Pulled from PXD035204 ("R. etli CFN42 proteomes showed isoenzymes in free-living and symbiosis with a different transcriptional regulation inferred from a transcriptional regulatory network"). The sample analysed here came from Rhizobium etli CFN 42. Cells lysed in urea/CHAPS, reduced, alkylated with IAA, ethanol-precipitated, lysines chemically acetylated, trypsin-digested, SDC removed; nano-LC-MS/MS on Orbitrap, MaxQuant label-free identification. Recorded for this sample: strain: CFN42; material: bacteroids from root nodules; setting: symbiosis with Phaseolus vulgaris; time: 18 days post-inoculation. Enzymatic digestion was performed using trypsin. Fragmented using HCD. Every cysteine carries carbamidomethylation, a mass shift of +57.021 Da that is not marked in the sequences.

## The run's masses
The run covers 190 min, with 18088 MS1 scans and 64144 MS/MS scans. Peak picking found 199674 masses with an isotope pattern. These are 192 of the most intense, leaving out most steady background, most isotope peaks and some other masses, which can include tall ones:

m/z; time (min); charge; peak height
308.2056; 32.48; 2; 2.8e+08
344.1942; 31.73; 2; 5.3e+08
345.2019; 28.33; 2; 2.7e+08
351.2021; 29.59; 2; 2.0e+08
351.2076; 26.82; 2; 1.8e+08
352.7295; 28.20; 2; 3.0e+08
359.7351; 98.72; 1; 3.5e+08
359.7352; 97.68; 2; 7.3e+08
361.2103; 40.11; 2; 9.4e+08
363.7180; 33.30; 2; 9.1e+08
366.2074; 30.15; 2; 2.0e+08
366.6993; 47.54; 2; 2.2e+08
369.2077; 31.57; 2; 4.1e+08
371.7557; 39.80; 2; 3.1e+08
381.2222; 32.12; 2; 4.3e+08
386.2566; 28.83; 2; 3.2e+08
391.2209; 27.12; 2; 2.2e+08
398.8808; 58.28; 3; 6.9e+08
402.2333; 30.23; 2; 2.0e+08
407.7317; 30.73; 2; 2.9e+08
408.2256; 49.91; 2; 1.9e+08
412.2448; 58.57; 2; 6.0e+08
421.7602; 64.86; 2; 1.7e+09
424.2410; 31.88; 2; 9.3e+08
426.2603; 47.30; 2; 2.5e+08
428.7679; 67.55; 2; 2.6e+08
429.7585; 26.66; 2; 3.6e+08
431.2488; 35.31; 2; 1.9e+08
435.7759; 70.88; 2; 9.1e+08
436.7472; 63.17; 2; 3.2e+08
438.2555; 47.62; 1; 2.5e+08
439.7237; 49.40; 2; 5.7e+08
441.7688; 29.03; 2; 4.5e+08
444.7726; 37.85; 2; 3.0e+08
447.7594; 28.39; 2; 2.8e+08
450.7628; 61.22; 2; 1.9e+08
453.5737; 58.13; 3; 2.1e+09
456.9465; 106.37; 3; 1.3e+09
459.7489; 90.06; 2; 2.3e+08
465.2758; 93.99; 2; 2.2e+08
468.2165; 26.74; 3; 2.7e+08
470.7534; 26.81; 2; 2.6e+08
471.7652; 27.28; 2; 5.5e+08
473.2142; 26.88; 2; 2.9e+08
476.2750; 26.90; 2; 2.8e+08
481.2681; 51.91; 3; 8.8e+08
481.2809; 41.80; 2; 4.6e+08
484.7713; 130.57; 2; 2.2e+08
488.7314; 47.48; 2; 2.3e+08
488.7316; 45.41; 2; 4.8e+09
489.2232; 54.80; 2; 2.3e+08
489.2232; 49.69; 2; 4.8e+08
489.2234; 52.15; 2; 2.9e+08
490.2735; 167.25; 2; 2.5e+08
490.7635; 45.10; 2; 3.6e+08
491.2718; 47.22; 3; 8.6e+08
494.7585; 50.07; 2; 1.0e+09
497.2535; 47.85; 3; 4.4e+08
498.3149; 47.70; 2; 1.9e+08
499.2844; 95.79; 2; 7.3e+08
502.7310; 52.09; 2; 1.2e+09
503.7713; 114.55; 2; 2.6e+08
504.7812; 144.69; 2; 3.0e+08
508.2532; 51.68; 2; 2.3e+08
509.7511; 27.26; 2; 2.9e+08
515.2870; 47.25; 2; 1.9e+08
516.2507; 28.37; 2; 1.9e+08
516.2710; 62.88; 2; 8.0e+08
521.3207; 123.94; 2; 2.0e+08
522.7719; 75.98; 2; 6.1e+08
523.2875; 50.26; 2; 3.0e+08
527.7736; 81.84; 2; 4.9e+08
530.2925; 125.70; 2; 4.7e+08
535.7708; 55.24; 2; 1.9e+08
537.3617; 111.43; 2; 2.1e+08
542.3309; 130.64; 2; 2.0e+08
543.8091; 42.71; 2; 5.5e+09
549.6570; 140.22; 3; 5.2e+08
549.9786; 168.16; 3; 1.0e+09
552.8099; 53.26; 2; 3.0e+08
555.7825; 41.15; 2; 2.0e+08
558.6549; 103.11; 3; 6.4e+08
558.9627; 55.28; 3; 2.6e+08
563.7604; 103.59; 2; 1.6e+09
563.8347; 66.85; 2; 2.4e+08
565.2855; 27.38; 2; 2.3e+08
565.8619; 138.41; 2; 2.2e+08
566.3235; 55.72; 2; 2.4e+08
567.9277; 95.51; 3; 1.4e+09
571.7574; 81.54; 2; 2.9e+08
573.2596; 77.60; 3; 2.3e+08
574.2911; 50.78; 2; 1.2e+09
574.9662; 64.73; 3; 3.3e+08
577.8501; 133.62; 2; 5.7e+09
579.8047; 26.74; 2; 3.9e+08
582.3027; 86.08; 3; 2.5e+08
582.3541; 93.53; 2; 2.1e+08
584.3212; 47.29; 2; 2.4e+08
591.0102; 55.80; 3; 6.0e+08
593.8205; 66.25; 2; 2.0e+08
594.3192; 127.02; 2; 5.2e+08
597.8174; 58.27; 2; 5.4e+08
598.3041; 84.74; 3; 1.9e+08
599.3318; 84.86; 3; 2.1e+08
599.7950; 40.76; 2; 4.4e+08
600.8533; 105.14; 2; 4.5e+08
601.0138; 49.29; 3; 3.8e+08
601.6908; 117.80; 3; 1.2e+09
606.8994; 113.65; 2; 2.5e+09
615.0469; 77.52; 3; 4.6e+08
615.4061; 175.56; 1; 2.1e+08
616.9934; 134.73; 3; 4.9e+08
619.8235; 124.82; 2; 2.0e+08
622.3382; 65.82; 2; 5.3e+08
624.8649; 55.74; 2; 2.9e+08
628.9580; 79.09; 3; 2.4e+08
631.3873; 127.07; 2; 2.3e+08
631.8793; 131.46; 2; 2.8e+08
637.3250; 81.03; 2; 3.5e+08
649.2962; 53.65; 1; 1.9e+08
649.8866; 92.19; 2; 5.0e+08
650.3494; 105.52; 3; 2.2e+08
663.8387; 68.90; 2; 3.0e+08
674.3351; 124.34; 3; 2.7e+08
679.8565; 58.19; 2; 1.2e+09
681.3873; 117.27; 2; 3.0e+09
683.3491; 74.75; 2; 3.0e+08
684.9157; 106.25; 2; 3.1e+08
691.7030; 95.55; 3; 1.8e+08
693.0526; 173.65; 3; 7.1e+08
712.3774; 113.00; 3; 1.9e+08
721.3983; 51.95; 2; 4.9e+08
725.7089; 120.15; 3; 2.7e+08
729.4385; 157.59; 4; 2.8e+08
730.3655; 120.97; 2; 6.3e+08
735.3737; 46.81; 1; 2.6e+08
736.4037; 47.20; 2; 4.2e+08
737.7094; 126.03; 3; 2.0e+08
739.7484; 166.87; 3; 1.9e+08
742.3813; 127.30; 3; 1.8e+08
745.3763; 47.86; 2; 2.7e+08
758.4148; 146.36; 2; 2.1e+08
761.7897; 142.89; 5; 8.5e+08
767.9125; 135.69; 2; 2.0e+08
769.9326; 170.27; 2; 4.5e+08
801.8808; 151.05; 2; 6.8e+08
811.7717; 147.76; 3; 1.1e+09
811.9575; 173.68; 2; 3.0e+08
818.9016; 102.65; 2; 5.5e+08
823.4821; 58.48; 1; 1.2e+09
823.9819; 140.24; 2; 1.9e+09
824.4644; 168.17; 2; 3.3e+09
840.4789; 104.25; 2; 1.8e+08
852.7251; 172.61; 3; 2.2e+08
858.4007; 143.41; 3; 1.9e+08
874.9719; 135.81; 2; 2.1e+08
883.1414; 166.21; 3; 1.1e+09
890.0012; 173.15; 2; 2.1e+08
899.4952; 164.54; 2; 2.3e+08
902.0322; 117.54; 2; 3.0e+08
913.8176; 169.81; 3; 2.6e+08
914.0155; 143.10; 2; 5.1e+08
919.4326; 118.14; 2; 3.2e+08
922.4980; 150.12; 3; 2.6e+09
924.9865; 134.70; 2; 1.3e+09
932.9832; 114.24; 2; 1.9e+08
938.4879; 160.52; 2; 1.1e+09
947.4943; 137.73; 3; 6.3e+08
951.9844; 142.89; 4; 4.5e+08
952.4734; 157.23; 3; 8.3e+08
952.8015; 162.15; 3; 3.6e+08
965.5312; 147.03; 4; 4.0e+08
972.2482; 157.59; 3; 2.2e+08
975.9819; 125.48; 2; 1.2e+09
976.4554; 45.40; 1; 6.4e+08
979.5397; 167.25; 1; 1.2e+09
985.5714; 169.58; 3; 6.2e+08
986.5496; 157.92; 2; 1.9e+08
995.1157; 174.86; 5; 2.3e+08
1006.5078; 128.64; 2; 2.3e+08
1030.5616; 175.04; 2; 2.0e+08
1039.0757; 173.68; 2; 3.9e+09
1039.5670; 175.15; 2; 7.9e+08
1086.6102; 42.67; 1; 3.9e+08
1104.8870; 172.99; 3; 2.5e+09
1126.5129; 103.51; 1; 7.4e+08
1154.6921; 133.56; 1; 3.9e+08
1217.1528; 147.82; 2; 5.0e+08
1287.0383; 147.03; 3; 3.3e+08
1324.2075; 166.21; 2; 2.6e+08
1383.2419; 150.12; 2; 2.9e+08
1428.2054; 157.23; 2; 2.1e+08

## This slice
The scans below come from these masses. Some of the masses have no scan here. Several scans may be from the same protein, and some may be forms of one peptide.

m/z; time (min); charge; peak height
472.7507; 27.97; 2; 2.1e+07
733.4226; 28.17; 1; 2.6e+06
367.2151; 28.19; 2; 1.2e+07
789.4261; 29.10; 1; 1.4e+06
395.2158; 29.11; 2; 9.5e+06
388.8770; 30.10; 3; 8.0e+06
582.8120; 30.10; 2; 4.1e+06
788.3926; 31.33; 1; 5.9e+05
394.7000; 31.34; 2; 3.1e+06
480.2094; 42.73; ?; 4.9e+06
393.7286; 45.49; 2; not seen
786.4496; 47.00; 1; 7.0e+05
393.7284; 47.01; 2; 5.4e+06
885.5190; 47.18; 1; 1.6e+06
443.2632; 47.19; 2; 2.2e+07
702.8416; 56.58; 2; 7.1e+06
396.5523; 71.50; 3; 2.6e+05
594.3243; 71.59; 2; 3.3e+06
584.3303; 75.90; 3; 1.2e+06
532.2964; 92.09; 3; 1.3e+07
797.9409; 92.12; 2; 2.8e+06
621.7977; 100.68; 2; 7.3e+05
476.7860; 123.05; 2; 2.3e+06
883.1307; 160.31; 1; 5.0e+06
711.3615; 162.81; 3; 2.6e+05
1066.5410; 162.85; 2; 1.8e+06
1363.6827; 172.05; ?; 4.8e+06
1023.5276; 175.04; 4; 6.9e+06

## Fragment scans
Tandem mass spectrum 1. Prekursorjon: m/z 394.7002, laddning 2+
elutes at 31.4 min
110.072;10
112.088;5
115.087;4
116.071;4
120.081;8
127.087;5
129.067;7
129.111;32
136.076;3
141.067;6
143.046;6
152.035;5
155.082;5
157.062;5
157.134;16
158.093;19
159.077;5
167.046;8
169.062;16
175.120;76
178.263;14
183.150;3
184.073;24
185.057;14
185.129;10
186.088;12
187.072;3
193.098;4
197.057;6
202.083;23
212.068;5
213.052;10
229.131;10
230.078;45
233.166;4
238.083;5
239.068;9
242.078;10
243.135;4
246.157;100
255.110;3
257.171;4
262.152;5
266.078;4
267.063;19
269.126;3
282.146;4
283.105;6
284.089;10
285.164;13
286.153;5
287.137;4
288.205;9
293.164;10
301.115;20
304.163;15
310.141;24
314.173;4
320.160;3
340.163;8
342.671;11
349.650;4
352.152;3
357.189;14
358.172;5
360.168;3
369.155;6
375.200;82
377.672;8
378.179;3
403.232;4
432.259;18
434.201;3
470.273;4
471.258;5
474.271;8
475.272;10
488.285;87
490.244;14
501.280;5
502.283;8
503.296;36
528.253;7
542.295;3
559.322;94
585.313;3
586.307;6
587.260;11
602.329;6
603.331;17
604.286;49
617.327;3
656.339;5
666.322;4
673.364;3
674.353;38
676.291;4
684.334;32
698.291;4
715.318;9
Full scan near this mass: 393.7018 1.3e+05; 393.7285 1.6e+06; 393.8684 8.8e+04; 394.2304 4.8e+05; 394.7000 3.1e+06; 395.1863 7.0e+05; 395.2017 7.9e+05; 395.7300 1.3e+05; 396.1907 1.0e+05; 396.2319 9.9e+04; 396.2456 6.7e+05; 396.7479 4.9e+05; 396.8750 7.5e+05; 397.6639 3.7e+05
Candidate peptides:
1. NDALEAR | 99%
From: DNA ligase (ligA, Q2K6D3)
Fragment assignments: 112.088 is imm. R-NH3 | 157.134 is AL-CO internal | 158.093 is y1-NH3 | 159.077 is DA-CO internal | 175.120 is y1 | 185.129 is AL internal | 187.072 is DA internal | 202.083 is a2 | 212.068 is b2-H2O | 213.052 is b2-NH3 | 229.131 is y2-NH3 | 230.078 is b2 | 243.135 is LE internal | 246.157 is y2 | 283.105 is b3-H2O | 284.089 is b3-NH3 | 301.115 is b3 | 314.173 is ALE internal | 357.189 is y3-H2O | 358.172 is y3-NH3 | 375.200 is y3 | 470.273 is y4-H2O | 471.258 is y4-NH3 | 488.285 is y4 | 542.295 is y5-NH3 | 559.322 is y5 | 656.339 is y6-H2O | 674.353 is y6

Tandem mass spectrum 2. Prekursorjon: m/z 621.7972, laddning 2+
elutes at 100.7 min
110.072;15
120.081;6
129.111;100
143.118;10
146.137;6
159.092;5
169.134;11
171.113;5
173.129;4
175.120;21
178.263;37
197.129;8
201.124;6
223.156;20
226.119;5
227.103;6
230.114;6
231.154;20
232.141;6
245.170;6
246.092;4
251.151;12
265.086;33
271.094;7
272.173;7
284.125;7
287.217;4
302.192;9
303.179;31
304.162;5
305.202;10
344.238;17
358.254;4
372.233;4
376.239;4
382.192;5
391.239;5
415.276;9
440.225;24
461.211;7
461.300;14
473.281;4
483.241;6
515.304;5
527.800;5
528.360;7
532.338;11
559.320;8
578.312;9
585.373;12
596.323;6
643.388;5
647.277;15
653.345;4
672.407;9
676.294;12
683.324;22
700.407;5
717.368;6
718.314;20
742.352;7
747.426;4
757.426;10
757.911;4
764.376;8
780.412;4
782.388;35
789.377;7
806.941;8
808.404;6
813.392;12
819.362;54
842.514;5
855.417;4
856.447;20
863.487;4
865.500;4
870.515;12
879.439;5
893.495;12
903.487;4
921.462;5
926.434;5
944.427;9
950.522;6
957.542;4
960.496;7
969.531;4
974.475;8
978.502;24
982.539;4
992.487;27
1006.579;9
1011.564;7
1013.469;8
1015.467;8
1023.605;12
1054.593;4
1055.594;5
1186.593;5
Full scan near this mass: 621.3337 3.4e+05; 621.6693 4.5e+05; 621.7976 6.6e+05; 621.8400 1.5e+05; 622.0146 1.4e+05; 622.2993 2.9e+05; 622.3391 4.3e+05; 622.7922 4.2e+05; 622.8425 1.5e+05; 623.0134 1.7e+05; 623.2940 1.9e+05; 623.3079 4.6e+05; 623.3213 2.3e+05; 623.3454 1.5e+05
Candidate peptides:
1. LMHTLGEPVMD | 99%
From: Hypothetical conserved protein (RHE_PE00223, Q2K0L5)
Fragment assignments: 110.072 is imm. H | 265.086 is y2 | 382.192 is b3 | 440.225 is b8 2+ | 461.211 is y4 | 483.241 is b4 | 578.312 is b5-H2O | 596.323 is b5 | 647.277 is y6 | 653.345 is b6 | 742.352 is y7-H2O | 764.376 is b7-H2O | 782.388 is b7 | 879.439 is b8 | 960.496 is b9-H2O | 978.502 is b9

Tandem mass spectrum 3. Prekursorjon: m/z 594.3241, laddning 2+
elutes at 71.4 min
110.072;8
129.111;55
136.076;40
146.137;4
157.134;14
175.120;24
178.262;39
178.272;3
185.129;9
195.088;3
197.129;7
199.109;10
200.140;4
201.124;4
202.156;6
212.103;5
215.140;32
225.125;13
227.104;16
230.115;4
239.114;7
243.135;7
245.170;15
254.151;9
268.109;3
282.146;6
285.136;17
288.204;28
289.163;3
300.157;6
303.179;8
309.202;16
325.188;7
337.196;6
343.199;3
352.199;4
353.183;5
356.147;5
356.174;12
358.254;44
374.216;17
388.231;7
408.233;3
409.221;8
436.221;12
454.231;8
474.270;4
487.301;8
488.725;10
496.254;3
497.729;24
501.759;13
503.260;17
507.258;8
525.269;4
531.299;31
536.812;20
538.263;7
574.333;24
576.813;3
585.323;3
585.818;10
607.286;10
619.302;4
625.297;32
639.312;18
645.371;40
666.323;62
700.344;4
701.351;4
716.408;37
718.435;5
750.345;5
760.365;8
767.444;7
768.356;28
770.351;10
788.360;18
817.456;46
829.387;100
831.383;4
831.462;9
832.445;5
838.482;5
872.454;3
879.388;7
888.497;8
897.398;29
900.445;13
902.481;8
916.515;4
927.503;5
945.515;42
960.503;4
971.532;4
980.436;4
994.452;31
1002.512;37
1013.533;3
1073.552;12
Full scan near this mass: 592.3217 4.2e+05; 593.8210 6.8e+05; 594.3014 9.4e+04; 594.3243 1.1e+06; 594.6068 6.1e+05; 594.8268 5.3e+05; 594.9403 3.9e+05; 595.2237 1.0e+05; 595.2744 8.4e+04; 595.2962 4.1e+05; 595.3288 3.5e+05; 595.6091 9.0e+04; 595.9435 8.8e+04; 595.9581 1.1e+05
Candidate peptides:
1. ELGATAASVVNR | 99%
From: Hypothetical conserved protein (RHE_PE00223, Q2K0L5)
Fragment assignments: 175.120 is y1 | 212.103 is GAT-H2O internal | 215.140 is a2 | 225.125 is b2-H2O | 230.115 is GAT internal | 243.135 is b2 | 282.146 is b3-H2O | 289.163 is y2 | 300.157 is b3 | 343.199 is LGAT internal | 353.183 is b4-H2O | 388.231 is y3 | 454.231 is b5-H2O | 487.301 is y4 | 525.269 is b6-H2O | 574.333 is y5 | 585.323 is prec-H2O 2+ | 585.818 is prec-NH3 2+ | 645.371 is y6 | 701.351 is b8 | 716.408 is y7 | 817.456 is y8 | 888.497 is y9 | 927.503 is y10-H2O | 945.515 is y10 | 1013.533 is b11

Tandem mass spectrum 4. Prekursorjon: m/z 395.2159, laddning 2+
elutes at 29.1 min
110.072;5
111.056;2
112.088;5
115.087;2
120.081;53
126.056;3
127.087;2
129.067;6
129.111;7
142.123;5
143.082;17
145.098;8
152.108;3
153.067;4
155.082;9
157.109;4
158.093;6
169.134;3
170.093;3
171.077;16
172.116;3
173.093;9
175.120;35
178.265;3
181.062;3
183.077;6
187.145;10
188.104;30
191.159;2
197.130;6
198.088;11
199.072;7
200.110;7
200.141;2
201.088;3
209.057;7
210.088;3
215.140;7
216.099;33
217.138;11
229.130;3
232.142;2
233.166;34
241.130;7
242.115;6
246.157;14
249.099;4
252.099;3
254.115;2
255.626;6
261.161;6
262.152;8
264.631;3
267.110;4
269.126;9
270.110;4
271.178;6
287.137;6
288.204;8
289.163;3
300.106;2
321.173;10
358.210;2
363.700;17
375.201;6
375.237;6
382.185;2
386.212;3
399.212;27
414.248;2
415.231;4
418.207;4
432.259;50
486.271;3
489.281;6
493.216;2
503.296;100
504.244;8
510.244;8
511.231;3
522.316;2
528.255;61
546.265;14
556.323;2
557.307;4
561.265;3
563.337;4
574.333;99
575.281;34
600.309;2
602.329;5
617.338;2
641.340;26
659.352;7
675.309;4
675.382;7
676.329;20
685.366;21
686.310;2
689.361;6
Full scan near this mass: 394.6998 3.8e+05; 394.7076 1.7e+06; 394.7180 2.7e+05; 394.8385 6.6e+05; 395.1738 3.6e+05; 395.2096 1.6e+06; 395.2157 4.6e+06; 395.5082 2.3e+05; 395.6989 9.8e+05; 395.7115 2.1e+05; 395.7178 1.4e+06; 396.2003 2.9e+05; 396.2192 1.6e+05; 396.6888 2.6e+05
Candidate peptides:
1. NTAAGSLR | 99%
From: DNA ligase (ligA, Q2K6D3)
Fragment assignments: 112.088 is imm. R-NH3 | 115.087 is AA-CO internal | 129.067 is AG internal | 143.082 is AA internal | 145.098 is TA-CO internal | 155.082 is TA-H2O internal | 157.109 is y1-H2O | 158.093 is y1-NH3 | 173.093 is TA internal | 175.120 is y1 | 188.104 is a2 | 198.088 is b2-H2O | 199.072 is b2-NH3 | 216.099 is b2 | 269.126 is b3-H2O | 270.110 is b3-NH3 | 271.178 is y2-NH3 | 287.137 is b3 | 288.204 is y2 | 358.210 is y3-NH3 | 375.237 is y3 | 386.212 is prec-H2O 2+ | 414.248 is y4-H2O | 415.231 is y4-NH3 | 432.259 is y4 | 486.271 is y5-NH3 | 503.296 is y5 | 556.323 is y6-H2O | 557.307 is y6-NH3 | 574.333 is y6 | 675.382 is y7

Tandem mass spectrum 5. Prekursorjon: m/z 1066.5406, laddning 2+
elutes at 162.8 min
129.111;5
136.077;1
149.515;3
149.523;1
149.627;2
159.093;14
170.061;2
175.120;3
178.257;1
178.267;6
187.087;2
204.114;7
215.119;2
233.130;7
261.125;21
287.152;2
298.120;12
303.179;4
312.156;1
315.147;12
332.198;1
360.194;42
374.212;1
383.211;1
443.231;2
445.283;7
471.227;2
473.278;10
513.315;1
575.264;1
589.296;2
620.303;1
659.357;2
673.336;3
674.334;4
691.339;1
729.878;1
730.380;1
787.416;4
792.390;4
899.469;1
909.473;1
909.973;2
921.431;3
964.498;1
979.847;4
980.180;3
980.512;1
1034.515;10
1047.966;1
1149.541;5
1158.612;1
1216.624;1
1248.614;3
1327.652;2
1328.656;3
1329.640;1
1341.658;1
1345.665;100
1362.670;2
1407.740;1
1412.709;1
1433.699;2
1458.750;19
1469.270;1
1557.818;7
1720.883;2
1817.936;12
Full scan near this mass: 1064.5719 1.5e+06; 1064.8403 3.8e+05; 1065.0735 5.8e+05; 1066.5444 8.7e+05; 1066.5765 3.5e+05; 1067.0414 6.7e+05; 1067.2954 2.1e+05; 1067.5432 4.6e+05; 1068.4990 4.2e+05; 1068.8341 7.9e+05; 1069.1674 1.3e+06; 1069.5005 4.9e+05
Candidate peptides:
1. WQPYVIPVDLETATSEQR | 99%
From: Hypothetical conserved protein (RHE_PE00223, Q2K0L5)
Fragment assignments: 136.077 is imm. Y | 159.093 is imm. W | 175.120 is y1 | 233.130 is PY-CO internal | 261.125 is PY internal | 287.152 is a2 | 298.120 is b2-NH3 | 303.179 is y2 | 312.156 is PVD internal | 315.147 is b2 | 360.194 is PYV internal | 473.278 is PYVI internal | 575.264 is b4 | 620.303 is y5 | 673.336 is y12 2+ | 674.334 is b5 | 691.339 is y6 | 729.878 is y13 2+ | 730.380 is y13 2+ isotope | 787.416 is b6 | 792.390 is y7 | 909.473 is y16 2+ | 909.973 is y16 2+ isotope | 921.431 is y8 | 964.498 is y17-H2O 2+ | 1034.515 is y9 | 1149.541 is y10 | 1248.614 is y11 | 1327.652 is y12-H2O | 1328.656 is y12-H2O isotope | 1345.665 is y12 | 1458.750 is y13 | 1557.818 is y14 | 1720.883 is y15 | 1817.936 is y16

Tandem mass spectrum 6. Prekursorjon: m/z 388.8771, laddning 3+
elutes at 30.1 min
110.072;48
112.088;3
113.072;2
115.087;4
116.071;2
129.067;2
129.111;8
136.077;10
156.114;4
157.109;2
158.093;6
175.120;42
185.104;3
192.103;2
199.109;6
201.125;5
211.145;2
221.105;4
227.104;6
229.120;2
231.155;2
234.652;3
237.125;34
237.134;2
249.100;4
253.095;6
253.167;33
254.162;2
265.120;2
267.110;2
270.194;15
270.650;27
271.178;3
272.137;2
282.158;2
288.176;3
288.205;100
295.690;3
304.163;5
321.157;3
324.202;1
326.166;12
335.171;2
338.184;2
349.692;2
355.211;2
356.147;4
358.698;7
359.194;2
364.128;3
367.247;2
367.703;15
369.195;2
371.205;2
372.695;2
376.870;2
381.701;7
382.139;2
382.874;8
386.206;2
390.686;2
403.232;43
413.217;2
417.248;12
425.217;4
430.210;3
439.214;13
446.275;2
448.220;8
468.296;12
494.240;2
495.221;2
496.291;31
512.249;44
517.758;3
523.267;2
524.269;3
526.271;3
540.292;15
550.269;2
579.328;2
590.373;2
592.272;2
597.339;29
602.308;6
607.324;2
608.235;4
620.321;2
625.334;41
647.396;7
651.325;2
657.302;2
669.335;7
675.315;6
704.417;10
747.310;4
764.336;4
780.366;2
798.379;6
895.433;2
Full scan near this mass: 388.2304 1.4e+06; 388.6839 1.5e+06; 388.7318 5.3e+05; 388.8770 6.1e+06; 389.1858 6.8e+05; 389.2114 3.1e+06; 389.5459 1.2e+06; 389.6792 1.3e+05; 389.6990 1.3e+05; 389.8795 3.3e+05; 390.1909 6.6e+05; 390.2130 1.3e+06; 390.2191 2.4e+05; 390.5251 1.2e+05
Candidate peptides:
1. IRPEEHDIR | 99%
From: DNA ligase (ligA, Q2K6D3)
Fragment assignments: 110.072 is imm. H | 112.088 is imm. R-NH3 | 157.109 is y1-H2O | 158.093 is y1-NH3 | 175.120 is y1 | 199.109 is PE-CO internal | 201.125 is DI-CO internal | 227.104 is PE internal | 229.120 is DI internal | 249.100 is EH-H2O internal | 253.095 is HD internal | 253.167 is b2-NH3 | 254.162 is RP internal | 267.110 is EH internal | 270.194 is b2 | 270.650 is y4 2+ | 271.178 is y2-NH3 | 288.205 is y2 | 304.163 is b5-H2O 2+ | 326.166 is y5-H2O 2+ | 335.171 is y5 2+ | 356.147 is PEE internal | 364.128 is EHD-H2O internal | 367.247 is b3 | 372.695 is b6-H2O 2+ | 381.701 is b6 2+ | 382.139 is EHD internal | 382.874 is prec-H2O 3+ | 386.206 is y3-NH3 | 390.686 is y6-H2O 2+ | 403.232 is y3 | 430.210 is b7-H2O 2+ | 439.214 is b7 2+ | 448.220 is y7 2+ | 468.296 is a4 | 495.221 is EHDI internal | 496.291 is b4 | 512.249 is RPEE internal | 517.758 is y8-NH3 2+ | 523.267 is y4-NH3 | 526.271 is y8 2+ | 540.292 is y4 | 597.339 is a5 | 607.324 is b5-H2O | 608.235 is PEEHD internal | 625.334 is b5 | 651.325 is y5-H2O | 669.335 is y5 | 780.366 is y6-H2O | 798.379 is y6 | 895.433 is y7

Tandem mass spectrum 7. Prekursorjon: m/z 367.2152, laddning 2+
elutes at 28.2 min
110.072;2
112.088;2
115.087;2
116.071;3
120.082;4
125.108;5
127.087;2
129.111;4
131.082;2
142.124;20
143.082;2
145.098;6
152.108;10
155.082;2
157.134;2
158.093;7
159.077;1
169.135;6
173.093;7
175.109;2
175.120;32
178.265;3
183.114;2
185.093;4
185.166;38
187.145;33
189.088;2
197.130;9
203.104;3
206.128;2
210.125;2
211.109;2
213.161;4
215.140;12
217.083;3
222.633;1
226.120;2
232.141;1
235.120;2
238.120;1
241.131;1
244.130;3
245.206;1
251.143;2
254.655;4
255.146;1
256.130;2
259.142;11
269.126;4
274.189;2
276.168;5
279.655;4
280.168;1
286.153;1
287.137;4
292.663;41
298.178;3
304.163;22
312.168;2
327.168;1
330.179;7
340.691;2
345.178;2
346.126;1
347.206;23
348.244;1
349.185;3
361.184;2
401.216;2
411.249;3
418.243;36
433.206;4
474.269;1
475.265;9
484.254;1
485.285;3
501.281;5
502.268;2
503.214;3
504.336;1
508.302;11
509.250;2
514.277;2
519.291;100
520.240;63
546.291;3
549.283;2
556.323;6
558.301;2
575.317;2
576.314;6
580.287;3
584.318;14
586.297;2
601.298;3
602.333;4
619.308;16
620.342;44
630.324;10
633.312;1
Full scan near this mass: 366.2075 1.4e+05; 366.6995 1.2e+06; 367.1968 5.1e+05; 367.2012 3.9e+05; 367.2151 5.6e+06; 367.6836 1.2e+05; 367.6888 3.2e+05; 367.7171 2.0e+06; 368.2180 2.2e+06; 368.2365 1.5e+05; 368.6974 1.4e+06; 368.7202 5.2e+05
Candidate peptides:
1. LTTAATR | 99%
From: DNA ligase (ligA, Q2K6D3)
Fragment assignments: 112.088 is imm. R-NH3 | 115.087 is AA-CO internal | 143.082 is AA internal | 145.098 is TA-CO internal | 155.082 is TA-H2O internal | 158.093 is y1-NH3 | 173.093 is TA internal | 175.109 is TT-CO internal | 175.120 is y1 | 185.093 is TT-H2O internal | 187.145 is a2 | 197.130 is b2-H2O | 203.104 is TT internal | 215.140 is b2 | 226.120 is TAA-H2O internal | 244.130 is TAA internal | 251.143 is y5-H2O 2+ | 259.142 is y2-NH3 | 276.168 is y2 | 298.178 is b3-H2O | 330.179 is y3-NH3 | 345.178 is TTAA internal | 347.206 is y3 | 401.216 is y4-NH3 | 418.243 is y4 | 501.281 is y5-H2O | 502.268 is y5-NH3 | 519.291 is y5 | 602.333 is y6-H2O | 620.342 is y6

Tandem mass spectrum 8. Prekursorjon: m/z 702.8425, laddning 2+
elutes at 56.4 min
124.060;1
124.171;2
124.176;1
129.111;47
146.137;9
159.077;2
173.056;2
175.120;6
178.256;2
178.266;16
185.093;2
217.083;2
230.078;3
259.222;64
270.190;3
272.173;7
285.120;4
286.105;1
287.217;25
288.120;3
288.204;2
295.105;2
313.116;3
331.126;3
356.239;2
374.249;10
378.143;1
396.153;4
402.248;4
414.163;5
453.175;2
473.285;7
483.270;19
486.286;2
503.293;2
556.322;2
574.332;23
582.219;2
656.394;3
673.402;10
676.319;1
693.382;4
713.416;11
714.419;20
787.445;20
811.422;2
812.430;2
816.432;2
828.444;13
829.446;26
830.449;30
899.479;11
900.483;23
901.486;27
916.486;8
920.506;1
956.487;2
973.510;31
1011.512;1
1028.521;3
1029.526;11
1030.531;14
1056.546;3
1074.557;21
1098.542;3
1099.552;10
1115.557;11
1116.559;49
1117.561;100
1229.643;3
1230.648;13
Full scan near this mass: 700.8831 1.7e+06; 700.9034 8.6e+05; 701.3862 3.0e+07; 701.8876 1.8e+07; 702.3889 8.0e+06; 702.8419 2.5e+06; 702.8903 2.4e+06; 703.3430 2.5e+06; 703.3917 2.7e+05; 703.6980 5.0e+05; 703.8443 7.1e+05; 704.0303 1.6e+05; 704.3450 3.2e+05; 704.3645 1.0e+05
Candidate peptides:
1. GDGTTGENVTANIR | 99%
From: DNA ligase (ligA, Q2K6D3)
Fragment assignments: 173.056 is b2 | 175.120 is y1 | 230.078 is b3 | 288.204 is y2 | 313.116 is b4-H2O | 331.126 is b4 | 402.248 is y3 | 414.163 is b5-H2O | 473.285 is y4 | 556.322 is y5-H2O | 574.332 is y5 | 673.402 is y6 | 787.445 is y7 | 916.486 is y8 | 956.487 is y9-NH3 | 973.510 is y9 | 1056.546 is y10-H2O | 1074.557 is y10

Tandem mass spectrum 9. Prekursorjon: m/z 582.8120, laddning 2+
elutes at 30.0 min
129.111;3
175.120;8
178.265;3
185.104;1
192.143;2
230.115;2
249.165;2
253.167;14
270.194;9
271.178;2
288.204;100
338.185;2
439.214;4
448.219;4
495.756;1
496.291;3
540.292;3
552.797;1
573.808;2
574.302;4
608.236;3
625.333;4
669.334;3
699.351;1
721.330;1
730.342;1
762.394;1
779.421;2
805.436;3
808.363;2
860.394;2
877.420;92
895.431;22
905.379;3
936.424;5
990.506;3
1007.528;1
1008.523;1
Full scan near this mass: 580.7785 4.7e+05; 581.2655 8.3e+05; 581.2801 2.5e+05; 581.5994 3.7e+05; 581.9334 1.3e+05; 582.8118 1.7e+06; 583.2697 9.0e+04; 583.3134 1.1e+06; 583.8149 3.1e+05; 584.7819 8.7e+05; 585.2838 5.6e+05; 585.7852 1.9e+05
Same neutral mass as scan 6, in a different charge state and at about the same time. The peaks in common include that scan's b5, b7 2+, y1, y2, y4, y5, y7 and y7 2+.
Candidate peptides:
1. IRPEEHDIR | 99%
From: DNA ligase (ligA, Q2K6D3)
Fragment assignments: 175.120 is y1 | 253.167 is b2-NH3 | 270.194 is b2 | 271.178 is y2-NH3 | 288.204 is y2 | 439.214 is b7 2+ | 448.219 is y7 2+ | 495.756 is b8 2+ | 496.291 is b4 | 540.292 is y4 | 573.808 is prec-H2O 2+ | 574.302 is prec-NH3 2+ | 608.236 is PEEHD internal | 625.333 is b5 | 669.334 is y5 | 762.394 is b6 | 860.394 is b7-NH3 | 877.420 is b7 | 895.431 is y7 | 990.506 is b8

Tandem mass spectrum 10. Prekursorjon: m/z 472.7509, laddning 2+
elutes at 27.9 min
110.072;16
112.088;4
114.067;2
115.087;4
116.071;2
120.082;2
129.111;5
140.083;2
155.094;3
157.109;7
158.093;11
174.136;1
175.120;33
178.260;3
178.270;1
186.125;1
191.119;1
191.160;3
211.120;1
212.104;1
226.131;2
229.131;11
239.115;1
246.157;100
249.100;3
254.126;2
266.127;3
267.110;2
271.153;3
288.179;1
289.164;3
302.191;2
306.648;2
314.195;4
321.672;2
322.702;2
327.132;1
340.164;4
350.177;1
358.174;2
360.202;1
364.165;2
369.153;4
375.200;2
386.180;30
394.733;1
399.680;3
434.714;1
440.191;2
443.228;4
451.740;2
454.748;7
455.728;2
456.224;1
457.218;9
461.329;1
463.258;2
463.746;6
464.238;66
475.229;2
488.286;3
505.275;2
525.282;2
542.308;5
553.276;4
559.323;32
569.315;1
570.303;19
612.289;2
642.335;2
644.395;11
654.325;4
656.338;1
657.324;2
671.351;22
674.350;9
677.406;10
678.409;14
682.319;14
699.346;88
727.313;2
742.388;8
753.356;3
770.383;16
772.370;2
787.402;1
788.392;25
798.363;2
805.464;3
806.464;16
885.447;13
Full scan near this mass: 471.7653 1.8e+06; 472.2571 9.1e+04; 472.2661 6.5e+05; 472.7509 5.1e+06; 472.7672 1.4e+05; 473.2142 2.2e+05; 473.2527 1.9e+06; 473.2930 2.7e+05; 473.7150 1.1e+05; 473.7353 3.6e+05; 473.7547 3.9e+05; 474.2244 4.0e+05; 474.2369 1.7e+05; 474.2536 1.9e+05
Compared with scan 1, the neutral mass is about 156.10 Da heavier. Recurring here: scan 1's y1, y2, y3, y4, y5 and y6. Moved by the same mass: scan 1's b2 to 386.180 (b3 here), b3 to 457.218 (b4 here).
Candidate peptides:
1. RNDALEAR | 99%
From: DNA ligase (ligA, Q2K6D3)
Fragment assignments: 112.088 is imm. R-NH3 | 157.109 is y1-H2O | 158.093 is y1-NH3 | 175.120 is y1 | 229.131 is y2-NH3 | 246.157 is y2 | 254.126 is b2-NH3 | 271.153 is b2 | 350.177 is b6 2+ | 358.174 is y3-NH3 | 369.153 is b3-NH3 | 375.200 is y3 | 386.180 is b3 | 440.191 is b4-NH3 | 457.218 is b4 | 463.746 is prec-H2O 2+ | 464.238 is prec-NH3 2+ | 488.286 is y4 | 542.308 is a5 | 553.276 is b5-NH3 | 559.323 is y5 | 570.303 is b5 | 656.338 is y6-H2O | 657.324 is y6-NH3 | 671.351 is a6 | 674.350 is y6 | 682.319 is b6-NH3 | 699.346 is b6 | 742.388 is a7 | 753.356 is b7-NH3 | 770.383 is b7 | 788.392 is y7

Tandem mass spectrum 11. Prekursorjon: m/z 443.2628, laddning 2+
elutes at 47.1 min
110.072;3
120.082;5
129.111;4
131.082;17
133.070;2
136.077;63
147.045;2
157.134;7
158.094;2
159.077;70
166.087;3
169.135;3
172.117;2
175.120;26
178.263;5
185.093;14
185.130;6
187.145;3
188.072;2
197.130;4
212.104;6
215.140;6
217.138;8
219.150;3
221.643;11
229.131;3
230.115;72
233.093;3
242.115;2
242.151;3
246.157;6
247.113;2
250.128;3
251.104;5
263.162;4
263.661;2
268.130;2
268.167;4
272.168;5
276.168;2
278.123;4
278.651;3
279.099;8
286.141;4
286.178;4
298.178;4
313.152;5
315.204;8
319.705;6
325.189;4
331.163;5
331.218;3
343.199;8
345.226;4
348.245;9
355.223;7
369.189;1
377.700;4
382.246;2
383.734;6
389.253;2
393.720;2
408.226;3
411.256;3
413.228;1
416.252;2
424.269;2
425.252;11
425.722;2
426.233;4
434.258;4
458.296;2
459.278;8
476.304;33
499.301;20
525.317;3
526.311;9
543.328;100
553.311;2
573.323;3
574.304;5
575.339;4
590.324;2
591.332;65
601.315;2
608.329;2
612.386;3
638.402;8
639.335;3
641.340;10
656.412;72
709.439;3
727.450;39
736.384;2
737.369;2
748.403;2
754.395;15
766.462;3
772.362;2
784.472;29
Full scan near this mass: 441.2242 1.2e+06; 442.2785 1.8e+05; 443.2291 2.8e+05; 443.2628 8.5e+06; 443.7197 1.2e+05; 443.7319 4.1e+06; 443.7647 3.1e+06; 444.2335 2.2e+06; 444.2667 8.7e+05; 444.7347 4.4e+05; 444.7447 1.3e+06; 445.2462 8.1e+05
Candidate peptides:
1. TGALTPVAR | 99%
From: DNA ligase (ligA, Q2K6D3)
Fragment assignments: 131.082 is a2 | 157.134 is AL-CO internal | 158.094 is y1-NH3 | 159.077 is b2 | 169.135 is PV-CO internal | 175.120 is y1 | 185.130 is AL internal | 187.145 is LT-CO internal | 197.130 is PV internal | 212.104 is b3-H2O | 215.140 is LT internal | 221.643 is y4 2+ | 229.131 is y2-NH3 | 230.115 is b3 | 242.151 is GAL internal | 246.157 is y2 | 263.162 is y5-H2O 2+ | 268.167 is PVA internal | 272.168 is y5 2+ | 286.178 is ALT internal | 298.178 is TPV internal | 315.204 is a4 | 319.705 is y6-H2O 2+ | 325.189 is b4-H2O | 343.199 is b4 | 345.226 is y3 | 355.223 is y7-H2O 2+ | 383.734 is y8-H2O 2+ | 424.269 is y4-H2O | 425.252 is y4-NH3 | 426.233 is b5-H2O | 434.258 is prec-H2O 2+ | 525.317 is y5-H2O | 543.328 is y5 | 638.402 is y6-H2O | 656.412 is y6 | 709.439 is y7-H2O | 727.450 is y7 | 766.462 is y8-H2O | 784.472 is y8

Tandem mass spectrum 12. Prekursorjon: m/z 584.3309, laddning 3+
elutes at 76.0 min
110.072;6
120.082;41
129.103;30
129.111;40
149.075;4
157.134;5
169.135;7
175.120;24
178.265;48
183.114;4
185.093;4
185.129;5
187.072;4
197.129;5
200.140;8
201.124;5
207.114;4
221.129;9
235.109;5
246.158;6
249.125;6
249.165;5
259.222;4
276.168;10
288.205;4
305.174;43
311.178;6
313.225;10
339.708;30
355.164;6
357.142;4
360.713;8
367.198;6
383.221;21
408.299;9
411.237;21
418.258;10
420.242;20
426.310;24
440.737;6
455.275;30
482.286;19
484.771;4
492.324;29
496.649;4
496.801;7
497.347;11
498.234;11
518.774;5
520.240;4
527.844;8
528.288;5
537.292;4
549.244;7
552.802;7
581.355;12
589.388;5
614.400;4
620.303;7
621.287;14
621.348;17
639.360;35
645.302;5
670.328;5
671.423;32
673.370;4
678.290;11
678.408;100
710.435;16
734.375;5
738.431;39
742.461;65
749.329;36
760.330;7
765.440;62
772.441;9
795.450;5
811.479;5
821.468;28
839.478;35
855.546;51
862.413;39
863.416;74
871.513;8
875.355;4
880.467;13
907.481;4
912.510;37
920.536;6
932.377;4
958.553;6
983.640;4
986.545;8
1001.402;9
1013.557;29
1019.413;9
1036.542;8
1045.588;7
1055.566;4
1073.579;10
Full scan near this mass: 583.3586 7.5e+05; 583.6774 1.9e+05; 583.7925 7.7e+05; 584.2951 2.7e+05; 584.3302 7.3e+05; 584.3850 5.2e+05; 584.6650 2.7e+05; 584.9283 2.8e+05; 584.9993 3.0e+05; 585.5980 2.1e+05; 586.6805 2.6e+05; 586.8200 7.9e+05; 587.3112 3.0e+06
Candidate peptides:
1. RVGAAPSVTFSPVVHAR | 99%
From: DNA ligase (ligA, Q2K6D3)
Fragment assignments: 110.072 is imm. H | 120.082 is imm. F | 169.135 is PV-CO internal | 175.120 is y1 | 183.114 is VT-H2O internal | 185.093 is PS internal | 197.129 is PV internal | 201.124 is VT internal | 207.114 is FS-CO internal | 221.129 is TF-CO internal | 235.109 is FS internal | 246.158 is y2 | 249.125 is TF internal | 311.178 is b7-H2O 2+ | 339.708 is y6 2+ | 360.713 is b8-H2O 2+ | 383.221 is y3 | 411.237 is b9-H2O 2+ | 420.242 is b9 2+ | 455.275 is b5 | 482.286 is y4 | 484.771 is b10-H2O 2+ | 528.288 is b11-H2O 2+ | 537.292 is b11 2+ | 581.355 is y5 | 621.348 is b7-H2O | 639.360 is b7 | 678.408 is y6 | 710.435 is a8 | 738.431 is b8 | 765.440 is y7 | 811.479 is a9 | 821.468 is b9-H2O | 839.478 is b9 | 912.510 is y8 | 958.553 is a10 | 986.545 is b10 | 1013.557 is y9 | 1045.588 is a11 | 1055.566 is b11-H2O | 1073.579 is b11

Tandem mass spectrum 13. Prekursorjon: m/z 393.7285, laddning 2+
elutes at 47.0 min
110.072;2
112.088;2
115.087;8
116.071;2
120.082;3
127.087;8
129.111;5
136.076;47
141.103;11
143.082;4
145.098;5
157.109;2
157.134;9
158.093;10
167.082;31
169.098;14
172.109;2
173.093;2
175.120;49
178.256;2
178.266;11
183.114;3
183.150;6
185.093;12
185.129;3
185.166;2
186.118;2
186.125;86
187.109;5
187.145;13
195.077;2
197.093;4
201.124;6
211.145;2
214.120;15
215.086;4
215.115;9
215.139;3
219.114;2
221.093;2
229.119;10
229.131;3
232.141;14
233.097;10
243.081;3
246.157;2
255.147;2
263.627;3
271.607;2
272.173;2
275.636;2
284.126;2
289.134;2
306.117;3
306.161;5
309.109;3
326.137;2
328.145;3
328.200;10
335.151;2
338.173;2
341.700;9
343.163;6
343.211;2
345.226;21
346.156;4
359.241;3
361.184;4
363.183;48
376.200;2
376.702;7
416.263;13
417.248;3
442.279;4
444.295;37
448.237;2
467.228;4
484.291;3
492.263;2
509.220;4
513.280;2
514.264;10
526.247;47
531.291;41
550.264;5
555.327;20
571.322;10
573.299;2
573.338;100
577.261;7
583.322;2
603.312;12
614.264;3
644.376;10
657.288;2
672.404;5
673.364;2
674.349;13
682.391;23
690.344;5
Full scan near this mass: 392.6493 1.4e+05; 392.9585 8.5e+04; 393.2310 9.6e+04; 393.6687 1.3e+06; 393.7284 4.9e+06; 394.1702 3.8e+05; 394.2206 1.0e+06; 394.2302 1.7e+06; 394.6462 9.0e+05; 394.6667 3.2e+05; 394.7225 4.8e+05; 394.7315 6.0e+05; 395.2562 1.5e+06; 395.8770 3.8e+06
Candidate peptides:
1. NVEVIGR | 99%
From: DNA ligase (ligA, Q2K6D3)
Fragment assignments: 112.088 is imm. R-NH3 | 157.109 is y1-H2O | 158.093 is y1-NH3 | 175.120 is y1 | 186.125 is a2 | 197.093 is b2-NH3 | 214.120 is b2 | 215.115 is y2-NH3 | 232.141 is y2 | 326.137 is b3-NH3 | 328.200 is y3-NH3 | 343.163 is b3 | 345.226 is y3 | 444.295 is y4 | 555.327 is y5-H2O | 573.338 is y5 | 672.404 is y6

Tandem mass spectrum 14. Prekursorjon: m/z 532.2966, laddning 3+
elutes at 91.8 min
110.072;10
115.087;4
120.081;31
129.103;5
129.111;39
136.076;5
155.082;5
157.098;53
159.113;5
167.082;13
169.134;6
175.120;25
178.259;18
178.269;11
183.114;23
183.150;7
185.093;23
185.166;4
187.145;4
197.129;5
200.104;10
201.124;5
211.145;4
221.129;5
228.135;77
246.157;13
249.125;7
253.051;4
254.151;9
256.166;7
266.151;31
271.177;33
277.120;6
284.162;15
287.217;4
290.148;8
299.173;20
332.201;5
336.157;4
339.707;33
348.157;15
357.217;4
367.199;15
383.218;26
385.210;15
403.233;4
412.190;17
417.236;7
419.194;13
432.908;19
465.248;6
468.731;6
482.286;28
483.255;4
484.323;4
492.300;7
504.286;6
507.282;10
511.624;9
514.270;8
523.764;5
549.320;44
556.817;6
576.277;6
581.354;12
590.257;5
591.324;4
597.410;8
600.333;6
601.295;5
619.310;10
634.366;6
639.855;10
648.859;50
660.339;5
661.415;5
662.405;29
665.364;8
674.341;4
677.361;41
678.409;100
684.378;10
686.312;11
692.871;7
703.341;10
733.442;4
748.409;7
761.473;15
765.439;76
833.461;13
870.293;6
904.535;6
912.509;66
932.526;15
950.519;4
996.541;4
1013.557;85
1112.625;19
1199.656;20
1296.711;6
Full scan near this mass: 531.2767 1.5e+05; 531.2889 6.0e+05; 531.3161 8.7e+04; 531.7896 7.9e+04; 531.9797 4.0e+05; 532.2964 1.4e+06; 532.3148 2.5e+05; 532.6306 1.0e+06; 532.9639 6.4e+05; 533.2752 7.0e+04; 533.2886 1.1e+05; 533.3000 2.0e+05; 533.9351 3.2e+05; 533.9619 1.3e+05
Relative to scan 12, the neutral mass is about 156.10 Da lighter. Recurring here: scan 12's y3, y4, y5, y6, y6 2+, y7, y8 and y9. Moved by the same mass: that scan's b5 to 299.173 (b4 here), b7 to 483.255 (b6 here).
Candidate peptides:
1. VGAAPSVTFSPVVHAR | 99%
From: DNA ligase (ligA, Q2K6D3)
Fragment assignments: 110.072 is imm. H | 120.081 is imm. F | 129.103 is a2 | 157.098 is b2 | 167.082 is PS-H2O internal | 169.134 is PV-CO internal | 175.120 is y1 | 183.114 is VT-H2O internal | 185.093 is PS internal | 197.129 is PV internal | 200.104 is GAA internal | 201.124 is VT internal | 221.129 is TF-CO internal | 228.135 is b3 | 246.157 is y2 | 249.125 is TF internal | 266.151 is PSV-H2O internal | 271.177 is a4 | 284.162 is PSV internal | 299.173 is b4 | 336.157 is TFS internal | 339.707 is y6 2+ | 383.218 is y3 | 385.210 is PSVT internal | 465.248 is b6-H2O | 482.286 is y4 | 483.255 is b6 | 507.282 is y9 2+ | 556.817 is y10 2+ | 581.354 is y5 | 591.324 is y11-H2O 2+ | 600.333 is y11 2+ | 619.310 is PSVTFS internal | 639.855 is y12-H2O 2+ | 648.859 is y12 2+ | 665.364 is b8-H2O | 678.409 is y6 | 684.378 is y13 2+ | 748.409 is y15 2+ | 765.439 is y7 | 912.509 is y8 | 1013.557 is y9 | 1112.625 is y10 | 1199.656 is y11 | 1296.711 is y12

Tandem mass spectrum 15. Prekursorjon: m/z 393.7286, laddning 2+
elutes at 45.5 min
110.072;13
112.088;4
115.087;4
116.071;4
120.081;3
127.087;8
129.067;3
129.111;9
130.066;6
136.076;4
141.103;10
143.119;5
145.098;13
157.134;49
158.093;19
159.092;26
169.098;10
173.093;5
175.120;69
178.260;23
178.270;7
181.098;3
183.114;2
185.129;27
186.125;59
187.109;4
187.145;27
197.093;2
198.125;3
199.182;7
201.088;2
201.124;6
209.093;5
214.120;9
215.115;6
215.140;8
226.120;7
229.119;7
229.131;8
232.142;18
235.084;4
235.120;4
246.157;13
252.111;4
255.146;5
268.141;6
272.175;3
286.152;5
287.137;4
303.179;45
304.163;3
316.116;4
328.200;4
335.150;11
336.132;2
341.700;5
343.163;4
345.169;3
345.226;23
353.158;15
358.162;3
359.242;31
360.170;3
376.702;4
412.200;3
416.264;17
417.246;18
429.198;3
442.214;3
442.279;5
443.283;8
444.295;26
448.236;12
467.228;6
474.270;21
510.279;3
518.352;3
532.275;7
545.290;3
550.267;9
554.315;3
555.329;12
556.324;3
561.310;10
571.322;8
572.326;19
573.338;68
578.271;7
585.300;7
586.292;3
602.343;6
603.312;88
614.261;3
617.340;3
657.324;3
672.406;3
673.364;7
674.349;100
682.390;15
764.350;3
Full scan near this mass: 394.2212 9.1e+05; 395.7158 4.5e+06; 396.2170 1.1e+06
The same precursor as scan 13. Recurring here: scan 13's b2, b3, y1, y2, y3, y4, y5 and y6.
Candidate peptides:
1. NVEVIGR | 99%
From: DNA ligase (ligA, Q2K6D3)
Fragment assignments: 112.088 is imm. R-NH3 | 158.093 is y1-NH3 | 175.120 is y1 | 186.125 is a2 | 197.093 is b2-NH3 | 214.120 is b2 | 215.115 is y2-NH3 | 232.142 is y2 | 328.200 is y3-NH3 | 343.163 is b3 | 345.226 is y3 | 444.295 is y4 | 555.329 is y5-H2O | 573.338 is y5 | 672.406 is y6
Likely interfering peptide: TNHPQWIGAR, charge 3, m/z 393.87; its peaks: 246.157 is y2 | 303.179 is y3 | 353.158 is b3 | 416.264 is y4 | 578.271 is b5 | 602.343 is y5 | 764.350 is b6

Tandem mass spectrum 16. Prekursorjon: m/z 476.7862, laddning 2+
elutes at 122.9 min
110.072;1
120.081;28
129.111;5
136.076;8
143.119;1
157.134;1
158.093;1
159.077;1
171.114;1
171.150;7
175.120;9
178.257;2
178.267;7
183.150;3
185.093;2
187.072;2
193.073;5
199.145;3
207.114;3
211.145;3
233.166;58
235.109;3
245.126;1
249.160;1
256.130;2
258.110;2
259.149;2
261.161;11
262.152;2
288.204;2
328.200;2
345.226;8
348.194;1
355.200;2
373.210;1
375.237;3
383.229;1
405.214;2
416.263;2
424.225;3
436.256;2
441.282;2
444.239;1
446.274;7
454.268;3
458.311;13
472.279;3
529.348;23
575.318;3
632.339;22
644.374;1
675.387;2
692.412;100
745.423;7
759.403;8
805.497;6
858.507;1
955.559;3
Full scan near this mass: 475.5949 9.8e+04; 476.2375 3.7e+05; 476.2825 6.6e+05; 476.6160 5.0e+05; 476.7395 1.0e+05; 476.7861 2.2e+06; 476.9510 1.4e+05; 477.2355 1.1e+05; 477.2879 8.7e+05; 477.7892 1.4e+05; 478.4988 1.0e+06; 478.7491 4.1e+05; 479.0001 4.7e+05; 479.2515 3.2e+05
Candidate peptides:
1. FIYALGIR | 99%
From: DNA ligase (ligA, Q2K6D3)
Fragment assignments: 120.081 is imm. F | 136.076 is imm. Y | 143.119 is LG-CO internal | 158.093 is y1-NH3 | 171.114 is LG internal | 175.120 is y1 | 207.114 is YA-CO internal | 233.166 is a2 | 235.109 is YA internal | 261.161 is b2 | 288.204 is y2 | 328.200 is y3-NH3 | 345.226 is y3 | 348.194 is IYA internal | 405.214 is YALG internal | 424.225 is b3 | 441.282 is y4-NH3 | 458.311 is y4 | 529.348 is y5 | 675.387 is y6-NH3 | 692.412 is y6 | 805.497 is y7

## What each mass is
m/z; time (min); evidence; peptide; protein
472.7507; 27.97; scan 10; RNDALEAR; ligA
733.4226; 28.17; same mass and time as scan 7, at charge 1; LTTAATR; ligA
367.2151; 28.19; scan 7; LTTAATR; ligA
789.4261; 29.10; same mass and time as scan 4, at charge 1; NTAAGSLR; ligA
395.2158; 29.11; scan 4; NTAAGSLR; ligA
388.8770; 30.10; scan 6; IRPEEHDIR; ligA
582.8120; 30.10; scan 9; IRPEEHDIR; ligA
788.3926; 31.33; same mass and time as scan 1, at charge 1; NDALEAR; ligA
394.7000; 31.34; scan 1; NDALEAR; ligA
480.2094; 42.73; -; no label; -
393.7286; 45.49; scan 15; NVEVIGR; ligA
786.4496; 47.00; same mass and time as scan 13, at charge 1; NVEVIGR; ligA
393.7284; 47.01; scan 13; NVEVIGR; ligA
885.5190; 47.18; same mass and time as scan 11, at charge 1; TGALTPVAR; ligA
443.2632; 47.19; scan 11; TGALTPVAR; ligA
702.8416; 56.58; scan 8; GDGTTGENVTANIR; ligA
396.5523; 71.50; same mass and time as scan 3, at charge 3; ELGATAASVVNR; Hypothetical conserved protein (Q2K0L5)
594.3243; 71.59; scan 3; ELGATAASVVNR; Hypothetical conserved protein (Q2K0L5)
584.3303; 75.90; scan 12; RVGAAPSVTFSPVVHAR; ligA
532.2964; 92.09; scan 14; VGAAPSVTFSPVVHAR; ligA
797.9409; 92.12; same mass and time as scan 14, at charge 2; VGAAPSVTFSPVVHAR; ligA
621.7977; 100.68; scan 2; LMHTLGEPVMD; Hypothetical conserved protein (Q2K0L5)
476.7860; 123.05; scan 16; FIYALGIR; ligA
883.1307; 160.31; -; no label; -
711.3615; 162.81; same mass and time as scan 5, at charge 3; WQPYVIPVDLETATSEQR; Hypothetical conserved protein (Q2K0L5)
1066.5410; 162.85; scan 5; WQPYVIPVDLETATSEQR; Hypothetical conserved protein (Q2K0L5)
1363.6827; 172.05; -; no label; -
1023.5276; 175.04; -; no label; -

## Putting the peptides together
- Scans 1, 4, 6, 7, 8, 9, 10, 11, 12, 13, 14, 15 and 16: 11 peptides of DNA ligase (ligA, Q2K6D3). These scans cover residues 53-60, 73-89, 144-164, 214-221, 346-354, 386-394, 551-558 and 619-625 of its 718 residues.
- Scans 2, 3 and 5: 3 peptides of Hypothetical conserved protein (RHE_PE00223, Q2K0L5). These scans cover residues 15-32, 81-92 and 181-191 of its 191 residues.